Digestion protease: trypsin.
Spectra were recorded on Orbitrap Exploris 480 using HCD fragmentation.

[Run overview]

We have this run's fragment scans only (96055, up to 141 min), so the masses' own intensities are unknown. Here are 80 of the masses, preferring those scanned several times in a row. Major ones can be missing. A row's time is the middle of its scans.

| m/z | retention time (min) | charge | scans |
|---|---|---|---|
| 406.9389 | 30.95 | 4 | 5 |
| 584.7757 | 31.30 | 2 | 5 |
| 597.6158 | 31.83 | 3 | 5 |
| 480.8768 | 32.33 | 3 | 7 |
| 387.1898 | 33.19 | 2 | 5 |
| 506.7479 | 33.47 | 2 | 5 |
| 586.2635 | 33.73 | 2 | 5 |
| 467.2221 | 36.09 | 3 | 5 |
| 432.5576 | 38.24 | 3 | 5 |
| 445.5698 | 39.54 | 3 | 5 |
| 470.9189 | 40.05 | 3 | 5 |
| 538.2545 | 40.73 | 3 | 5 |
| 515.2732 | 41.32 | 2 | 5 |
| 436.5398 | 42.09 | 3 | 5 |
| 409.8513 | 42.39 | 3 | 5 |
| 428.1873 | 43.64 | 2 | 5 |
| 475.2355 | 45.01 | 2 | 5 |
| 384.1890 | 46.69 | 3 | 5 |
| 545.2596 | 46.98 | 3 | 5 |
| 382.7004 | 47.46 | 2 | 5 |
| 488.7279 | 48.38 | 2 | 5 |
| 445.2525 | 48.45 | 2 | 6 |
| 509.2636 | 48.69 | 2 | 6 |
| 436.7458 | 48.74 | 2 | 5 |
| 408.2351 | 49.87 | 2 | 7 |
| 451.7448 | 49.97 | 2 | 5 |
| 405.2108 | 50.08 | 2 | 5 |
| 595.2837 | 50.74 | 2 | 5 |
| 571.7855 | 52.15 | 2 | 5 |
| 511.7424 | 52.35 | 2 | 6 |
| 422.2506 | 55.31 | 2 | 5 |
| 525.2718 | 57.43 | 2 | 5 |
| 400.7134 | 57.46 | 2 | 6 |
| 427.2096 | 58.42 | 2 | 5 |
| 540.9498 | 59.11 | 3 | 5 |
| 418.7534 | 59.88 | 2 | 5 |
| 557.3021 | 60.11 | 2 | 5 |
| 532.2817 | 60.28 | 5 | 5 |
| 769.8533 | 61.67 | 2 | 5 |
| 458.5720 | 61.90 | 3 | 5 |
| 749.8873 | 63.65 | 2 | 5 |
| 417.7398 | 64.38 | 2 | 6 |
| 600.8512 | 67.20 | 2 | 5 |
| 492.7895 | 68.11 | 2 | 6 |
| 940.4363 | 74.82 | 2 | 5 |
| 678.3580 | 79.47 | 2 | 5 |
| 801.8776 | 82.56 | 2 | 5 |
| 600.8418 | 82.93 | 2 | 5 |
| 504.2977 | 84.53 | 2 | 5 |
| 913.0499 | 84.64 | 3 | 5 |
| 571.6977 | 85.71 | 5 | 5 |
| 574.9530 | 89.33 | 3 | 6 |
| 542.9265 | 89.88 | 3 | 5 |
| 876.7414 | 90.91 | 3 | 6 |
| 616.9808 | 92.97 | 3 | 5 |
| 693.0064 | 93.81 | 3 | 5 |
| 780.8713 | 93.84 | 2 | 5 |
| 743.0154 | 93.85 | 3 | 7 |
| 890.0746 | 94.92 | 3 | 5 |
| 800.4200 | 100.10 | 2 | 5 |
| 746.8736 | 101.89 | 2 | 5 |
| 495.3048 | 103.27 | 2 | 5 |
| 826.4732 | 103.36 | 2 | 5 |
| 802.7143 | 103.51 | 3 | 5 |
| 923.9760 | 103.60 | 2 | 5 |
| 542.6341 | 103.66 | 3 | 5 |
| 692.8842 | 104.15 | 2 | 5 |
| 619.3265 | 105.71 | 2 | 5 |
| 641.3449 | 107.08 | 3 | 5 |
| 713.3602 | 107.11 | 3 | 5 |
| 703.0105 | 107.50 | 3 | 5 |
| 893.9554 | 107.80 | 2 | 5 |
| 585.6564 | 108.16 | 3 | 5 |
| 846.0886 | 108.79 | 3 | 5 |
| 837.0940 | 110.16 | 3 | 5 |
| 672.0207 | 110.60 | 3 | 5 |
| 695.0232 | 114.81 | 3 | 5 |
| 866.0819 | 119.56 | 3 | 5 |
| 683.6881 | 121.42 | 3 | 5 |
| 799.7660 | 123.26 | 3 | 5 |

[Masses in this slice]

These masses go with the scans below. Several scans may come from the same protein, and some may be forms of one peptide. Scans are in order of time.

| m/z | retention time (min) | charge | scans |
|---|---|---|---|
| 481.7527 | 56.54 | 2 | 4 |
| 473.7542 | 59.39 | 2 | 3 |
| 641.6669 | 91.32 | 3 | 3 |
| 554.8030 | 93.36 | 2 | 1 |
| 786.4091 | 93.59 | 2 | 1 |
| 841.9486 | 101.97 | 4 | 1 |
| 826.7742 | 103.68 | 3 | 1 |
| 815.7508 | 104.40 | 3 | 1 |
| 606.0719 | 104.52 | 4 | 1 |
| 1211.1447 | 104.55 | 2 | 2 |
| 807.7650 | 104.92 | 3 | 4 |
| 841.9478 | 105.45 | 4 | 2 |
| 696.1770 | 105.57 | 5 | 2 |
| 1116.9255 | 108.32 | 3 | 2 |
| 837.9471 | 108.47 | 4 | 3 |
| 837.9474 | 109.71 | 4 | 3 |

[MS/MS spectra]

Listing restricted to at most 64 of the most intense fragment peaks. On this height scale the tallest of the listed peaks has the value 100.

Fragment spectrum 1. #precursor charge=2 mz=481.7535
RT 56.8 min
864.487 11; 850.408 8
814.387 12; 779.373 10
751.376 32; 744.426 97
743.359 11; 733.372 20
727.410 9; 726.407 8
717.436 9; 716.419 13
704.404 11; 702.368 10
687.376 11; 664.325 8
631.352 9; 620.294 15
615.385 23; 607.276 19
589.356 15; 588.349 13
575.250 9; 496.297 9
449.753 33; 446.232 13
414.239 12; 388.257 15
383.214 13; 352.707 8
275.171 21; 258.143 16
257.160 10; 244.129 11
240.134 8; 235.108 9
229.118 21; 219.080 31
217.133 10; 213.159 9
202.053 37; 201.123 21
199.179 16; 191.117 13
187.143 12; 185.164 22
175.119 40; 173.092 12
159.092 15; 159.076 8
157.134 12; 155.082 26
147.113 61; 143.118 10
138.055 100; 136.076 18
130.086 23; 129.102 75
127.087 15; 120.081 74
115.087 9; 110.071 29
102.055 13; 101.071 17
Best hit: AM[+15.9949]ENLLQK
Confidence: very high
Protein: Solute-binding component of ABC transporter (RL0489, Q1MM20, Rhizobium johnstonii)
Annotation: y6 744.426; y1-H2O 129.102; y1 147.113; parent-CH4SO^2 449.753; b2 219.080; b2-CH4SO 155.082; y5 615.385; y1-NH3 130.086; y2 275.171; imm(Q) 101.071; y2-NH3 258.143; y3 388.257; imm(E) 102.055; y7^2 446.232; y2-H2O 257.160; b5 575.250

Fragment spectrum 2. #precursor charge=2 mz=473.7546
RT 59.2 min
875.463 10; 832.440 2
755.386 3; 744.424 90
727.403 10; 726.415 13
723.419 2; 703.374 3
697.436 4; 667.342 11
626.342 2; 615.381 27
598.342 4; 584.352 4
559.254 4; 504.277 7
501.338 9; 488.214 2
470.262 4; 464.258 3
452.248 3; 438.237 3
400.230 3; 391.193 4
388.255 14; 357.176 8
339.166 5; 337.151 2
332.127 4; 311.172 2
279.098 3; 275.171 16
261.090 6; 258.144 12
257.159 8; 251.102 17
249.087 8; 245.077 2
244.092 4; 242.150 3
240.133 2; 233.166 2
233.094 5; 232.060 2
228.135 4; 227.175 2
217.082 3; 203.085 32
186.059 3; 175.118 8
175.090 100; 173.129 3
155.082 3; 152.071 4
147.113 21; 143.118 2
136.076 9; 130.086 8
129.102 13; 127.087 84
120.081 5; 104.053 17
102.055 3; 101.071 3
Relative to scan 1, the neutral mass is about 16.00 Da lighter. Shared peaks include that scan's y1, y2, y3, y5 and y6. Shifted by that mass, divided by the ion's charge: that scan's b2 to 203.085, b5 to 559.254, y7^2 to 438.237.
Best hit: AMENLLQK
Confidence: very high
Protein: Solute-binding component of ABC transporter (RL0489, Q1MM20, Rhizobium johnstonii)
Annotation: a2 175.090; y6 744.424; b2 203.085; y5 615.381; y1 147.113; imm(M) 104.053; y2 275.171; y3 388.255; y1-H2O 129.102; y6-H2O 726.415; y2-NH3 258.144; y7 875.463; y6-NH3 727.403; y4 501.338; ENL internal 357.176; y1-NH3 130.086; y2-H2O 257.159; ME internal 261.090; ME-CO internal 233.094; ENL-H2O internal 339.166; EN internal 244.092; b5 559.254; ENLL internal 470.262; b3 332.127; NL internal 228.135; LQ internal 242.150; y7^2 438.237; imm(Q) 101.071; imm(E) 102.055; MENL internal 488.214; LL internal 227.175

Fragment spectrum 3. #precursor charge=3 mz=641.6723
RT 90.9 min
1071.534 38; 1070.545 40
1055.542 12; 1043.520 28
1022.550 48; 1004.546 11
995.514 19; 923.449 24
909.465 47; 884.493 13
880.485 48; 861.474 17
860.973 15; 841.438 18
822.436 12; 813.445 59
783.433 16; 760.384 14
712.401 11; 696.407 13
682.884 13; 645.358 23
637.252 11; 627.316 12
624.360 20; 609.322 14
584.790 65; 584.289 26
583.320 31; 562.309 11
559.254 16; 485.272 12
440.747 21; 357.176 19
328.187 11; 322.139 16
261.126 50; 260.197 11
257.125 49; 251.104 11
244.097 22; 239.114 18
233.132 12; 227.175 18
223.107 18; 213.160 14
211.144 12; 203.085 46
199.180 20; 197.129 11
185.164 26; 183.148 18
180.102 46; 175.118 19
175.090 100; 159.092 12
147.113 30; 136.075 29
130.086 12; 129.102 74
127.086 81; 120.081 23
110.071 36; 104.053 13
Best hit: AMENLLQKDPSINVIHT
Confidence: very high
Protein: Solute-binding component of ABC transporter (RL0489, Q1MM20, Rhizobium johnstonii)
Annotation: a2 175.090; y2 257.125; y8 880.485; b2 203.085; imm(H) 110.071; y5 583.320; b9 1043.520; y8^2 440.747; ENL internal 357.176; y9 995.514; y2-H2O 239.114; y15^2 isotope 861.474; y7 783.433; b5 559.254; y15^2 860.973; y6 696.407; imm(M) 104.053; y12^2 682.884; LQKD internal 485.272; y10^2 562.309

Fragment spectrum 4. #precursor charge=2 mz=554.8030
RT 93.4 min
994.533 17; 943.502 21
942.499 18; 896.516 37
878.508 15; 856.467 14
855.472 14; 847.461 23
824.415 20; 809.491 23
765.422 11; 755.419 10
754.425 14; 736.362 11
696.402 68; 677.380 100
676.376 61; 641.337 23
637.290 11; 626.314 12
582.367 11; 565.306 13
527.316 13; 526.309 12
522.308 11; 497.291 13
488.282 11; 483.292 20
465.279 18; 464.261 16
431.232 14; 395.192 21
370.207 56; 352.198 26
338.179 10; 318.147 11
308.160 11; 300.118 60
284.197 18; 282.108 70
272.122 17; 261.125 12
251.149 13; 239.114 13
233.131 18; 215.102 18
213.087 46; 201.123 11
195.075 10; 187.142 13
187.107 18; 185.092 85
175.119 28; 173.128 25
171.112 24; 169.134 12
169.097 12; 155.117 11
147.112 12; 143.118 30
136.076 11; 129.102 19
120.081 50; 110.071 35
Best hit: DPSINVIHTI
Confidence: very high
Protein: Solute-binding component of ABC transporter (RL0489, Q1MM20, Rhizobium johnstonii)
Annotation: a2 185.092; b3-H2O 282.108; y6 696.402; b3 300.118; y3 370.207; b2 213.087; y8 896.516; imm(H) 110.071; y3-H2O 352.198; SI-CO internal 173.128; y7 809.491; b4-H2O 395.192; y4 483.292; y4-H2O 465.279; a3 272.122; NVIH internal 464.261; y8-H2O 878.508; HT internal 239.114; IH internal 251.149; y9^2 497.291; b6 626.314; y5 582.367; y9-H2O^2 488.282; SI internal 201.123; b2-H2O 195.075

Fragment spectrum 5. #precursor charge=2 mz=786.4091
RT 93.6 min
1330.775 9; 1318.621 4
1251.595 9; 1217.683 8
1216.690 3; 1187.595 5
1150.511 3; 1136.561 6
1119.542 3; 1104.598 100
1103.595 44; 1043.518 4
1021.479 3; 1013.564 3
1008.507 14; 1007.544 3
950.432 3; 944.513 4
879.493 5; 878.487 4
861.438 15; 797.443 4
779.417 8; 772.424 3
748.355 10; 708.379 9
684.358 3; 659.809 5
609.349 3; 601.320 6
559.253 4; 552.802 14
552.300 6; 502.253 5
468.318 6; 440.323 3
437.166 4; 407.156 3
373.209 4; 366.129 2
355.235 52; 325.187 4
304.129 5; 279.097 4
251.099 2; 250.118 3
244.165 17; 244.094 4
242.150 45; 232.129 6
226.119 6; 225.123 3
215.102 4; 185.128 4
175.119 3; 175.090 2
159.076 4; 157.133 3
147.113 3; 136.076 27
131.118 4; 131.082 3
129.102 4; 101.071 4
Best hit: AMENLLQKDPSINV
Confidence: low
Protein: Solute-binding component of ABC transporter (RL0489, Q1MM20, Rhizobium johnstonii), if the peptide is right
Annotation: y2 232.129; a3 304.129; b9 1043.518; b5 559.253; y2-NH3 215.102; imm(Q) 101.071; y9 1013.564; y7 772.424; a2 175.090

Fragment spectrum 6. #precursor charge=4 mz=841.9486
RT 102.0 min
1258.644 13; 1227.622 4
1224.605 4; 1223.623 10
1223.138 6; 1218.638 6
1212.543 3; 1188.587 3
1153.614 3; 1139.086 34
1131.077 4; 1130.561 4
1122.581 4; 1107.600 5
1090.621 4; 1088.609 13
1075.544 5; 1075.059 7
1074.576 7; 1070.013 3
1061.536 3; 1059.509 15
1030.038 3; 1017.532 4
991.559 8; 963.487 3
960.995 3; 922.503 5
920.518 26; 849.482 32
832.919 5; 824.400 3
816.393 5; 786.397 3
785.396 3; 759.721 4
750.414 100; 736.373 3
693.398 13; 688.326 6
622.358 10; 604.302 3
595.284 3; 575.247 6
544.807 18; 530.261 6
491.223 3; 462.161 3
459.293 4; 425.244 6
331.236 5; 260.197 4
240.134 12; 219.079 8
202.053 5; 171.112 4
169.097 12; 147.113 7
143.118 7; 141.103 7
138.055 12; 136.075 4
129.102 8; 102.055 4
Against scan 1, this peptide measures about 2402.27 Da heavier. The peaks in common include that scan's b2, b5 and y1.
Best hit: AM[+15.9949]ENLLQKDPSINVIHTINEPAAVGAYQALK
Confidence: very high
Protein: Solute-binding component of ABC transporter (RL0489, Q1MM20, Rhizobium johnstonii)
Annotation: y7 750.414; b20^2 1139.086; y8 849.482; y9 920.518; y11^2 544.807; b9 1059.509; y11 1088.609; b23^2 1258.644; y6 693.398; PA internal 169.097; PAA internal 240.134; y5 622.358; b2 219.079; y10 991.559; y1-H2O 129.102; y1 147.113; AV-CO internal 143.118; PA-CO internal 141.103; b19^2 1074.576; b5 575.247; b9^2 530.261; b22^2 1223.138; y8^2 425.244; b6 688.326; b7 816.393; y3 331.236; y4 459.293; imm(E) 102.055; y2 260.197; b18^2 1017.532; b20-NH3^2 1130.561; AV internal 171.112; imm(Y) 136.075; b20^3 759.721; b4 462.161; y22^2 1153.614; b17^2 960.995; b14^2 785.396

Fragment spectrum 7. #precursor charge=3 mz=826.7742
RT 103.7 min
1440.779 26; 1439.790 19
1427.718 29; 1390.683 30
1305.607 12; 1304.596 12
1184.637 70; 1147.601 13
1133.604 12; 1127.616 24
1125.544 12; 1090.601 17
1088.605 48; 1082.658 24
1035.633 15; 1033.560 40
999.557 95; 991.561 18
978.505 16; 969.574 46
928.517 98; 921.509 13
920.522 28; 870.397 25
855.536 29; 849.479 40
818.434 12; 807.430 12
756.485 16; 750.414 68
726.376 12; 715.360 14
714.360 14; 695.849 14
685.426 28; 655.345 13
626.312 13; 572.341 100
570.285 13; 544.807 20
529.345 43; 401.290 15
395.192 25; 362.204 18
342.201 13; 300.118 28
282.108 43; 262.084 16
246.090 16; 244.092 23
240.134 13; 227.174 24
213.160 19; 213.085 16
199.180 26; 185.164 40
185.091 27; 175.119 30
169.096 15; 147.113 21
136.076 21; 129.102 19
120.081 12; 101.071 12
Against scan 4, the neutral mass is about 1369.71 Da heavier. Recurring here: scan 4's b2, b3 and b6.
Best hit: DPSINVIH[+57.0215]TINEPAAVGAYQALK
Confidence: moderate
Protein: Solute-binding component of ABC transporter (RL0489, Q1MM20, Rhizobium johnstonii), if the peptide is right
Annotation: y7 750.414; y11 1088.605; b3-H2O 282.108; y8 849.479; y19^2 1033.560; b12 1390.683; y9 920.522; b3 300.118; a2 185.091; b4-H2O 395.192; imm(Y) 136.076; y1 147.113; y11^2 544.807; y1-H2O 129.102; y10 991.561; b2 213.085; b12^2 695.849; b10 1147.601; PAA internal 240.134; b6 626.312; y21^2 1133.604; imm(Q) 101.071

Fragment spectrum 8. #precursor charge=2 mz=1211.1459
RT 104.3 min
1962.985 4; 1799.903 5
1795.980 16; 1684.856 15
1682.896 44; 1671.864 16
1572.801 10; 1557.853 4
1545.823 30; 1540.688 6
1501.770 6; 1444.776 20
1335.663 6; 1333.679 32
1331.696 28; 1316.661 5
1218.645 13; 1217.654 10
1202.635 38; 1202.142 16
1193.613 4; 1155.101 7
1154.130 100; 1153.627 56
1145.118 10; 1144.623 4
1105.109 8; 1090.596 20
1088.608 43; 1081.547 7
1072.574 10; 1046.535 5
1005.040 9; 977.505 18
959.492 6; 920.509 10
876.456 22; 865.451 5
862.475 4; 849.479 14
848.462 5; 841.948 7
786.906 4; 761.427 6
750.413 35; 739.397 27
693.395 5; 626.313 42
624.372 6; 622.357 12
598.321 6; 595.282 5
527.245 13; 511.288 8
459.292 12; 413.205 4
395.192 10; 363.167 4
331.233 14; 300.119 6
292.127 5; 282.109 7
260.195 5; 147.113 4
Against scan 4, the neutral mass is about 1312.69 Da heavier. Shared peaks include scan 4's b3 and b6. Shifted by that mass, divided by the ion's charge: scan 4's y3 to 1682.896 (y16 here), y4 to 1795.980 (y17 here), y9^2 to 1153.627 (y22^2 here).
Best hit: DPSINVIHTINEPAAVGAYQALK
Confidence: very high
Protein: Solute-binding component of ABC transporter (RL0489, Q1MM20, Rhizobium johnstonii)
Annotation: y22^2 isotope 1154.130; y22^2 1153.627; y16 1682.896; y11 1088.608; b6 626.313; parent-NH3^2 1202.635; y7 750.413; b12 1333.679; y15 1545.823; y13 1331.696; b7 739.397; b8 876.456; y14 1444.776; b10 1090.596; b9 977.505; b16 1671.864; parent-H2O^2 1202.142; y17 1795.980; y8 849.479; y3 331.233; b5 527.245; y4 459.292; y5 622.357; y12 1217.654; b10-H2O 1072.574; b4-H2O 395.192; y9 920.509; b15 1572.801; y22-NH3^2 1145.118; y19^2 1005.040; PSINV internal 511.288; y21^2 1105.109; b3-H2O 282.109; y16^2 841.948; b21^2 1081.547; a6 598.321; b3 300.119; PSINVI internal 624.372; b9-H2O 959.492; b14 1501.770; a8 848.462; b18 1799.903; y2 260.195; YQ internal 292.127; b12-NH3 1316.661; y6 693.395; b4 413.205; y1 147.113; b15^2 786.906; AYQ internal 363.167; y22-H2O^2 1144.623; b19 1962.985

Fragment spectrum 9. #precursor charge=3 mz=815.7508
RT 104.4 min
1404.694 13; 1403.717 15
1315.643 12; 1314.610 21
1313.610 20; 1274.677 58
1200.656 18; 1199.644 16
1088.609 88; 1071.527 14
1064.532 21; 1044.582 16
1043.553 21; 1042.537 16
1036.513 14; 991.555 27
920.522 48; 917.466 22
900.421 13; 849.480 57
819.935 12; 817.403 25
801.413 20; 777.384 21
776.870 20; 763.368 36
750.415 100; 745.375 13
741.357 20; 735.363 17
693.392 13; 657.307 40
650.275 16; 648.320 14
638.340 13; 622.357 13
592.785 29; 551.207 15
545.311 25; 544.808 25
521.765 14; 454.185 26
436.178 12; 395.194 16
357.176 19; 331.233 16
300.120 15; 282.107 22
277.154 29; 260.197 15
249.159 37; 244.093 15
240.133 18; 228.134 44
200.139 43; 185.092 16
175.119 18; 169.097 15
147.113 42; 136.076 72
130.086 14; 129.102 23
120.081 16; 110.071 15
Best hit: not identified

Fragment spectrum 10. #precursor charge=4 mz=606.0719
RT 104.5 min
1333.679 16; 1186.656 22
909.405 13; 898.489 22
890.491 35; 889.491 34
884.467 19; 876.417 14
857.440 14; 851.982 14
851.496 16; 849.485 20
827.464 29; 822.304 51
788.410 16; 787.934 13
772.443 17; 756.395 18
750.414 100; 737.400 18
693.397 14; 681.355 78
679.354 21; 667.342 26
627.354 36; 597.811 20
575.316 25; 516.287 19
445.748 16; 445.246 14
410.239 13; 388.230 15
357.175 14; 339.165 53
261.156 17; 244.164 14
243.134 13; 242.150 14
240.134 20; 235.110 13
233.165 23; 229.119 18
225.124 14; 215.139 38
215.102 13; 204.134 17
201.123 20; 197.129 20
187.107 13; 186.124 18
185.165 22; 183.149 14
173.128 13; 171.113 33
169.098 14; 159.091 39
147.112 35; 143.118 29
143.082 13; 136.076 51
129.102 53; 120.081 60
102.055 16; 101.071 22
Same neutral mass as scan 8, at another charge and at about the same time. Shared peaks include scan 8's b12, y1, y6, y7 and y8.
Best hit: DPSINVIHTINEPAAVGAYQALK
Confidence: high
Protein: Solute-binding component of ABC transporter (RL0489, Q1MM20, Rhizobium johnstonii)
Annotation: y7 750.414; INE-H2O internal 339.165; y1-H2O 129.102; imm(Y) 136.076; y1 147.112; y17-H2O^2 889.491; b12^2 667.342; imm(Q) 101.071; y17^2 898.489; PAA internal 240.134; y8 849.485; b12 1333.679; imm(E) 102.055; INE internal 357.175; y6 693.397; AAV internal 242.150

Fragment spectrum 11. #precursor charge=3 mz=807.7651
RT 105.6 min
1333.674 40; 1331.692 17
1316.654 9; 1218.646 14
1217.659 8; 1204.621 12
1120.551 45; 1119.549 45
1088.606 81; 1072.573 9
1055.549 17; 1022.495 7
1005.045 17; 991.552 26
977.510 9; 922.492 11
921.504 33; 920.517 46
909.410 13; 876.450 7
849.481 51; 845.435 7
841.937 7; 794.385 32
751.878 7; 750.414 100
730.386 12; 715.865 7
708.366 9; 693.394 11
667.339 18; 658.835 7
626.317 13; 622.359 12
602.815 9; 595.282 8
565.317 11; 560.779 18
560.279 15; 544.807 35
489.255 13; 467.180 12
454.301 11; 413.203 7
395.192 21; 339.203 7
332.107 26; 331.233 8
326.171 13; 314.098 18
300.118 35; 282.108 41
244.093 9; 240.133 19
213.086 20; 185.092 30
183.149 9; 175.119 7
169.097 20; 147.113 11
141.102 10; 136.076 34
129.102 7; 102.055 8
The same neutral mass as scan 8, in a different charge state. Shared peaks include scan 8's y7, y8, y9, y11, y12, y13, y16^2 and y19^2.
Best hit: DPSINVIHTINEPAAVGAYQALK
Confidence: very high
Protein: Solute-binding component of ABC transporter (RL0489, Q1MM20, Rhizobium johnstonii)
Annotation: y7 750.414; y11 1088.606; y8 849.481; y9 920.517; b3-H2O 282.108; b12 1333.674; b3 300.118; y11^2 544.807; imm(Y) 136.076; a2 185.092; y10 991.552; b4-H2O 395.192; b2 213.086; PA internal 169.097; PAA internal 240.133; b12^2 667.339; y13 1331.692; y19^2 1005.045; b6 626.317; b9^2 489.255; y5 622.359; b11 1204.621; y1 147.113; y6 693.394; PA-CO internal 141.102; b11^2 602.815; b9 977.510; b10-H2O 1072.573; b12-NH3 1316.654; NE internal 244.093; y12 1217.659; y3 331.233; imm(E) 102.055; b4 413.203; b8 876.450; y1-H2O 129.102; PAAV internal 339.203; b13^2 715.865; b12-NH3^2 658.835; y16^2 841.937
Probable second peptide in the scan: ESDYPIDPM[+15.9949]FLDR, charge 2, m/z 807.36; its peaks: y1 175.119; b3 332.107; y6 794.385; y7 909.410; y8 1022.495; y9 1119.549

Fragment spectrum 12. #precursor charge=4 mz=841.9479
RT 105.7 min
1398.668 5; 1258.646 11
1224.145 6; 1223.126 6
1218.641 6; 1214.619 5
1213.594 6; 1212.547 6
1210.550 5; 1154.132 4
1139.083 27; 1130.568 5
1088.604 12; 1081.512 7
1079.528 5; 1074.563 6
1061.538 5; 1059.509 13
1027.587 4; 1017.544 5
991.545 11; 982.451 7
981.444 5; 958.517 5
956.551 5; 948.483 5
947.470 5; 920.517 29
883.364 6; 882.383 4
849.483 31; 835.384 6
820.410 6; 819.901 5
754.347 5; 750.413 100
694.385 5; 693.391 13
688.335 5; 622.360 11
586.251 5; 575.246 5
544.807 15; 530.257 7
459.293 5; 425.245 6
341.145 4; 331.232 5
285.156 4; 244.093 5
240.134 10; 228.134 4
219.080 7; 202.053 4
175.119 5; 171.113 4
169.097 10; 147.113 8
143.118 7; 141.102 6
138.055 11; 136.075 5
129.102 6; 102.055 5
The same precursor as scan 6, but 4 min later. Recurring here: that scan's y6, y7, y8, y8^2, y9, y10, y11 and y11^2.
Best hit: AM[+15.9949]ENLLQKDPSINVIHTINEPAAVGAYQALK
Confidence: very high
Protein: Solute-binding component of ABC transporter (RL0489, Q1MM20, Rhizobium johnstonii)
Annotation: y7 750.413; y8 849.483; y9 920.517; b20^2 1139.083; y11^2 544.807; y6 693.391; b9 1059.509; y11 1088.604; y10 991.545; y5 622.360; b23^2 1258.646; PA internal 169.097; PAA internal 240.134; y1 147.113; b2 219.080; b9^2 530.257; AV-CO internal 143.118; y1-H2O 129.102; PA-CO internal 141.102; b19^2 1074.563; y8^2 425.245; b22^2 1223.126; b5 575.246; b18^2 1017.544; b22-NH3^2 1214.619; y3 331.232; imm(Y) 136.075; b6 688.335; imm(E) 102.055; b20-NH3^2 1130.568; EN internal 244.093; y4 459.293; AV internal 171.113; NL internal 228.134; NEP internal 341.145

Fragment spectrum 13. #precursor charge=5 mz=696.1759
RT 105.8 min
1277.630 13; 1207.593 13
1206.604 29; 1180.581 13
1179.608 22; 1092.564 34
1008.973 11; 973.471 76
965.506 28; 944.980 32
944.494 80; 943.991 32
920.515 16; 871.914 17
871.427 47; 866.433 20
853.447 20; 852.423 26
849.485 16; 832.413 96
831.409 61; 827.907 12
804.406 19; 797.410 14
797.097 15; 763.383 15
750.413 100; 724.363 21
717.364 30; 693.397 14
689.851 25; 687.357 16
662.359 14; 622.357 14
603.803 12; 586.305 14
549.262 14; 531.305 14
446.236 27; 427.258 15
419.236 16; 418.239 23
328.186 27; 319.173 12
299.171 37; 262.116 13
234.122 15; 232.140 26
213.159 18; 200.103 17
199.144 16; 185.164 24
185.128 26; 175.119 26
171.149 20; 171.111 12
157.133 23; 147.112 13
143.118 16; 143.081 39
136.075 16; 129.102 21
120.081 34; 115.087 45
Compared with scan 8, this peptide measures about 1055.57 Da heavier. Shared peaks include that scan's y1, y5, y6, y7, y8 and y9.
Best hit: KAMENLLQKDPSINVIHTINEPAAVGAYQALK
Confidence: high
Protein: Solute-binding component of ABC transporter (RL0489, Q1MM20, Rhizobium johnstonii)
Annotation: y7 750.413; y1-H2O 129.102; b6 687.357; imm(Y) 136.075; y8 849.485; y9 920.515; b21^3 797.097; y5 622.357; y6 693.397; b10^2 586.305; y1 147.112
Probable second peptide in the scan: IANFINGELWGR, charge 2, m/z 695.37; its peaks: y1 175.119; b2 185.128; y2 232.140; b3 299.171; y4 531.305; y6 717.364; y7 831.409; y8 944.494

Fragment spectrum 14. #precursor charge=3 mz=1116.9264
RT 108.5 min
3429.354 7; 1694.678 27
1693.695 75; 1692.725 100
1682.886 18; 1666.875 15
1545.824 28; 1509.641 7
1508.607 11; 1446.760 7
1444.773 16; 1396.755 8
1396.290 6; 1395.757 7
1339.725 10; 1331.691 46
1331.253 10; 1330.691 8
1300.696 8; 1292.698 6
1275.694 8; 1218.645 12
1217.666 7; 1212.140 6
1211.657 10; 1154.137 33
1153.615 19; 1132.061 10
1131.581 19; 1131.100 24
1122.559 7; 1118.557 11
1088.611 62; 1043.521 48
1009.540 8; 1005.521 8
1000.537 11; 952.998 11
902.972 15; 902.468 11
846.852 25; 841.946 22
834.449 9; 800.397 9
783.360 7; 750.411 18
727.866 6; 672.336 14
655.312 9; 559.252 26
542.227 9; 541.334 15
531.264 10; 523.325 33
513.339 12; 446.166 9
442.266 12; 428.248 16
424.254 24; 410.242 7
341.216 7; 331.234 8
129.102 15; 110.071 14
Against scan 12, the neutral mass is about 16.01 Da lighter. The peaks in common include that scan's y3, y7 and y11. Moved by the same mass, divided by the ion's charge: that scan's b5 to 559.252, b6 to 672.336, b9 to 1043.521, b18^2 to 1009.540.
Best hit: AMENLLQKDPSINVIHTINEPAAVGAYQALK
Confidence: high
Protein: Solute-binding component of ABC transporter (RL0489, Q1MM20, Rhizobium johnstonii)
Annotation: y11 1088.611; b9 1043.521; y13 1331.691; y15 1545.824; b5 559.252; y16^2 841.946; y22^2 1153.615; y7 750.411; y16 1682.886; y14 1444.773; b16^2 isotope 902.972; y1-H2O 129.102; b15 1666.875; b6 672.336; imm(H) 110.071; y4-NH3 442.266; b17^2 952.998; b18-H2O^2 1000.537; b16^2 902.468; b4 446.166; b7 800.397; b6-NH3 655.312; b5-NH3 542.227; y3 331.234; b18^2 1009.540; y25-NH3^2 1330.691; y26^2 1395.757; b10-H2O 1122.559; y12 1217.666; NLL internal 341.216; b7-NH3 783.360; b13^2 727.866

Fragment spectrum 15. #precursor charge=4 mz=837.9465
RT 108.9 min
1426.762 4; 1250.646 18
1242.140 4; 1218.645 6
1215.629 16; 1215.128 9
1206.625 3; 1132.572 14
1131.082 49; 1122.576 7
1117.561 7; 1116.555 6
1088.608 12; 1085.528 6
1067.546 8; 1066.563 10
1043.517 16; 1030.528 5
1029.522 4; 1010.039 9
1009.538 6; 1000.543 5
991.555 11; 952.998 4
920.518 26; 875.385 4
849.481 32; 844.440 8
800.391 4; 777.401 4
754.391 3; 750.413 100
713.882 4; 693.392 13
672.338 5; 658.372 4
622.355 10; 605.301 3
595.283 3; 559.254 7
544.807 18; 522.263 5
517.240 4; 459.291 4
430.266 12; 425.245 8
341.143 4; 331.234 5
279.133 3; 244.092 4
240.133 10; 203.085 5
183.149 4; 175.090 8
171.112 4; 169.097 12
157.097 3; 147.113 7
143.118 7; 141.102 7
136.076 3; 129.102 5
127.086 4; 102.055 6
The same neutral mass as scan 14, at another charge and at about the same time. Shared peaks include scan 14's b6, b7, b9, b17^2, b18^2, y3, y7 and y11.
Best hit: AMENLLQKDPSINVIHTINEPAAVGAYQALK
Confidence: very high
Protein: Solute-binding component of ABC transporter (RL0489, Q1MM20, Rhizobium johnstonii)
Annotation: y7 750.413; b20^2 1131.082; y8 849.481; y9 920.518; b23^2 1250.646; y11^2 544.807; b22^2 isotope 1215.629; b9 1043.517; y6 693.392; PA internal 169.097; y11 1088.608; y10 991.555; y5 622.355; PAA internal 240.133; b19^2 1066.563; b22^2 1215.128; b18^2 isotope 1010.039; a2 175.090; y8^2 425.245; AV-CO internal 143.118; b5 559.254; PA-CO internal 141.102; y1 147.113; b18^2 1009.538; imm(E) 102.055; b29^3 1030.528; b2 203.085; y1-H2O 129.102; b6 672.338; b9^2 522.263; b18-H2O^2 1000.543; y3 331.234; EN internal 244.092; y14-H2O^2 713.882; b17^2 952.998; b7 800.391; y14-H2O 1426.762; b23-NH3^2 1242.140; NEP internal 341.143; b14^2 777.401; AV internal 171.112; y4 459.291; b11-H2O^2 605.301; b22-NH3^2 1206.625; imm(Y) 136.076; b20^3 754.391
Probable second peptide in the scan: GVGYGTPDQPLPIVSGQDAEVPSVK, charge 3, m/z 837.43; its peaks: b2 157.097; y4 430.266; y6 658.372; y8 844.440; b9 875.385; y10 1029.522; b11 1085.528; y11 1116.555

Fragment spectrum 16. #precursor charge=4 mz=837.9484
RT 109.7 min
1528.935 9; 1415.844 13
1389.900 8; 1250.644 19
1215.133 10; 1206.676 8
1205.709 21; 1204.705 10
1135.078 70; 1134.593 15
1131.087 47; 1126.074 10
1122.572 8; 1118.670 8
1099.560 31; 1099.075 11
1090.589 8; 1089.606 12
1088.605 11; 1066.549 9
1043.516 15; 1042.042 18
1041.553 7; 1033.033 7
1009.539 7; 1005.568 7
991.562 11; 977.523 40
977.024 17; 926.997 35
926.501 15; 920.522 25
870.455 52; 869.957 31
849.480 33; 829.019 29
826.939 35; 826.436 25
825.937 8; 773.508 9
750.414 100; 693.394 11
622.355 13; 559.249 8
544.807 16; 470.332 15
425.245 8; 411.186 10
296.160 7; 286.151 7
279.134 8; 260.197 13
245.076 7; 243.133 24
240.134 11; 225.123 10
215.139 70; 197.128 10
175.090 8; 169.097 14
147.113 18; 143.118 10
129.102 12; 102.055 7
Same neutral mass as scan 14, in a different charge state. Shared peaks include that scan's b5, b9, b18^2, y7 and y11.
Best hit: AMENLLQKDPSINVIHTINEPAAVGAYQALK
Confidence: high
Protein: Solute-binding component of ABC transporter (RL0489, Q1MM20, Rhizobium johnstonii)
Annotation: y7 750.414; b20^2 1131.087; y8 849.480; y9 920.522; b23^2 1250.644; y1 147.113; y11^2 544.807; b9 1043.516; y2 260.197; y5 622.355; y11 isotope 1089.606; y1-H2O 129.102; y6 693.394; y11 1088.605; PAA internal 240.134; y10 991.562; b22^2 1215.133; b5 559.249; a2 175.090; y8^2 425.245; imm(E) 102.055; b18^2 1009.539

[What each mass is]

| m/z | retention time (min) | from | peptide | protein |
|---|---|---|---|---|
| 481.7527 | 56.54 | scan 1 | AM[+15.9949]ENLLQK | Solute-binding component of ABC transporter (Q1MM20) |
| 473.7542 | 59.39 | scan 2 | AMENLLQK | Solute-binding component of ABC transporter (Q1MM20) |
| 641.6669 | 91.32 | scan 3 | AMENLLQKDPSINVIHT | Solute-binding component of ABC transporter (Q1MM20) |
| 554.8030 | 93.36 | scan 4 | DPSINVIHTI | Solute-binding component of ABC transporter (Q1MM20) |
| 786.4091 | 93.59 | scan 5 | AMENLLQKDPSINV (only a guess) | Solute-binding component of ABC transporter (Q1MM20), if the peptide is right |
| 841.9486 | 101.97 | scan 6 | AM[+15.9949]ENLLQKDPSINVIHTINEPAAVGAYQALK | Solute-binding component of ABC transporter (Q1MM20) |
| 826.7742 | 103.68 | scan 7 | DPSINVIH[+57.0215]TINEPAAVGAYQALK (uncertain) | Solute-binding component of ABC transporter (Q1MM20), if the peptide is right |
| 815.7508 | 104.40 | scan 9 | not assigned | - |
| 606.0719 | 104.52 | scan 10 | DPSINVIHTINEPAAVGAYQALK | Solute-binding component of ABC transporter (Q1MM20) |
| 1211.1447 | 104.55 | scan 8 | DPSINVIHTINEPAAVGAYQALK | Solute-binding component of ABC transporter (Q1MM20) |
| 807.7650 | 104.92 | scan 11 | DPSINVIHTINEPAAVGAYQALK | Solute-binding component of ABC transporter (Q1MM20) |
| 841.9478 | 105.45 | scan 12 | AM[+15.9949]ENLLQKDPSINVIHTINEPAAVGAYQALK | Solute-binding component of ABC transporter (Q1MM20) |
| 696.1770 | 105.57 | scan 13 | KAMENLLQKDPSINVIHTINEPAAVGAYQALK | Solute-binding component of ABC transporter (Q1MM20) |
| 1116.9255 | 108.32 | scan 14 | AMENLLQKDPSINVIHTINEPAAVGAYQALK | Solute-binding component of ABC transporter (Q1MM20) |
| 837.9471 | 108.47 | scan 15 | AMENLLQKDPSINVIHTINEPAAVGAYQALK | Solute-binding component of ABC transporter (Q1MM20) |
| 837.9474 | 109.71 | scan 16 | AMENLLQKDPSINVIHTINEPAAVGAYQALK | Solute-binding component of ABC transporter (Q1MM20) |

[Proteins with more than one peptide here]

- Scans 1, 2, 3, 4, 6, 8, 10, 11, 12, 13, 14, 15 and 16: 6 peptides of Solute-binding component of ABC transporter (RL0489, Q1MM20, Rhizobium johnstonii). These scans cover residues 213-244 of its 339 residues. Scans 5 and 7 may belong here too.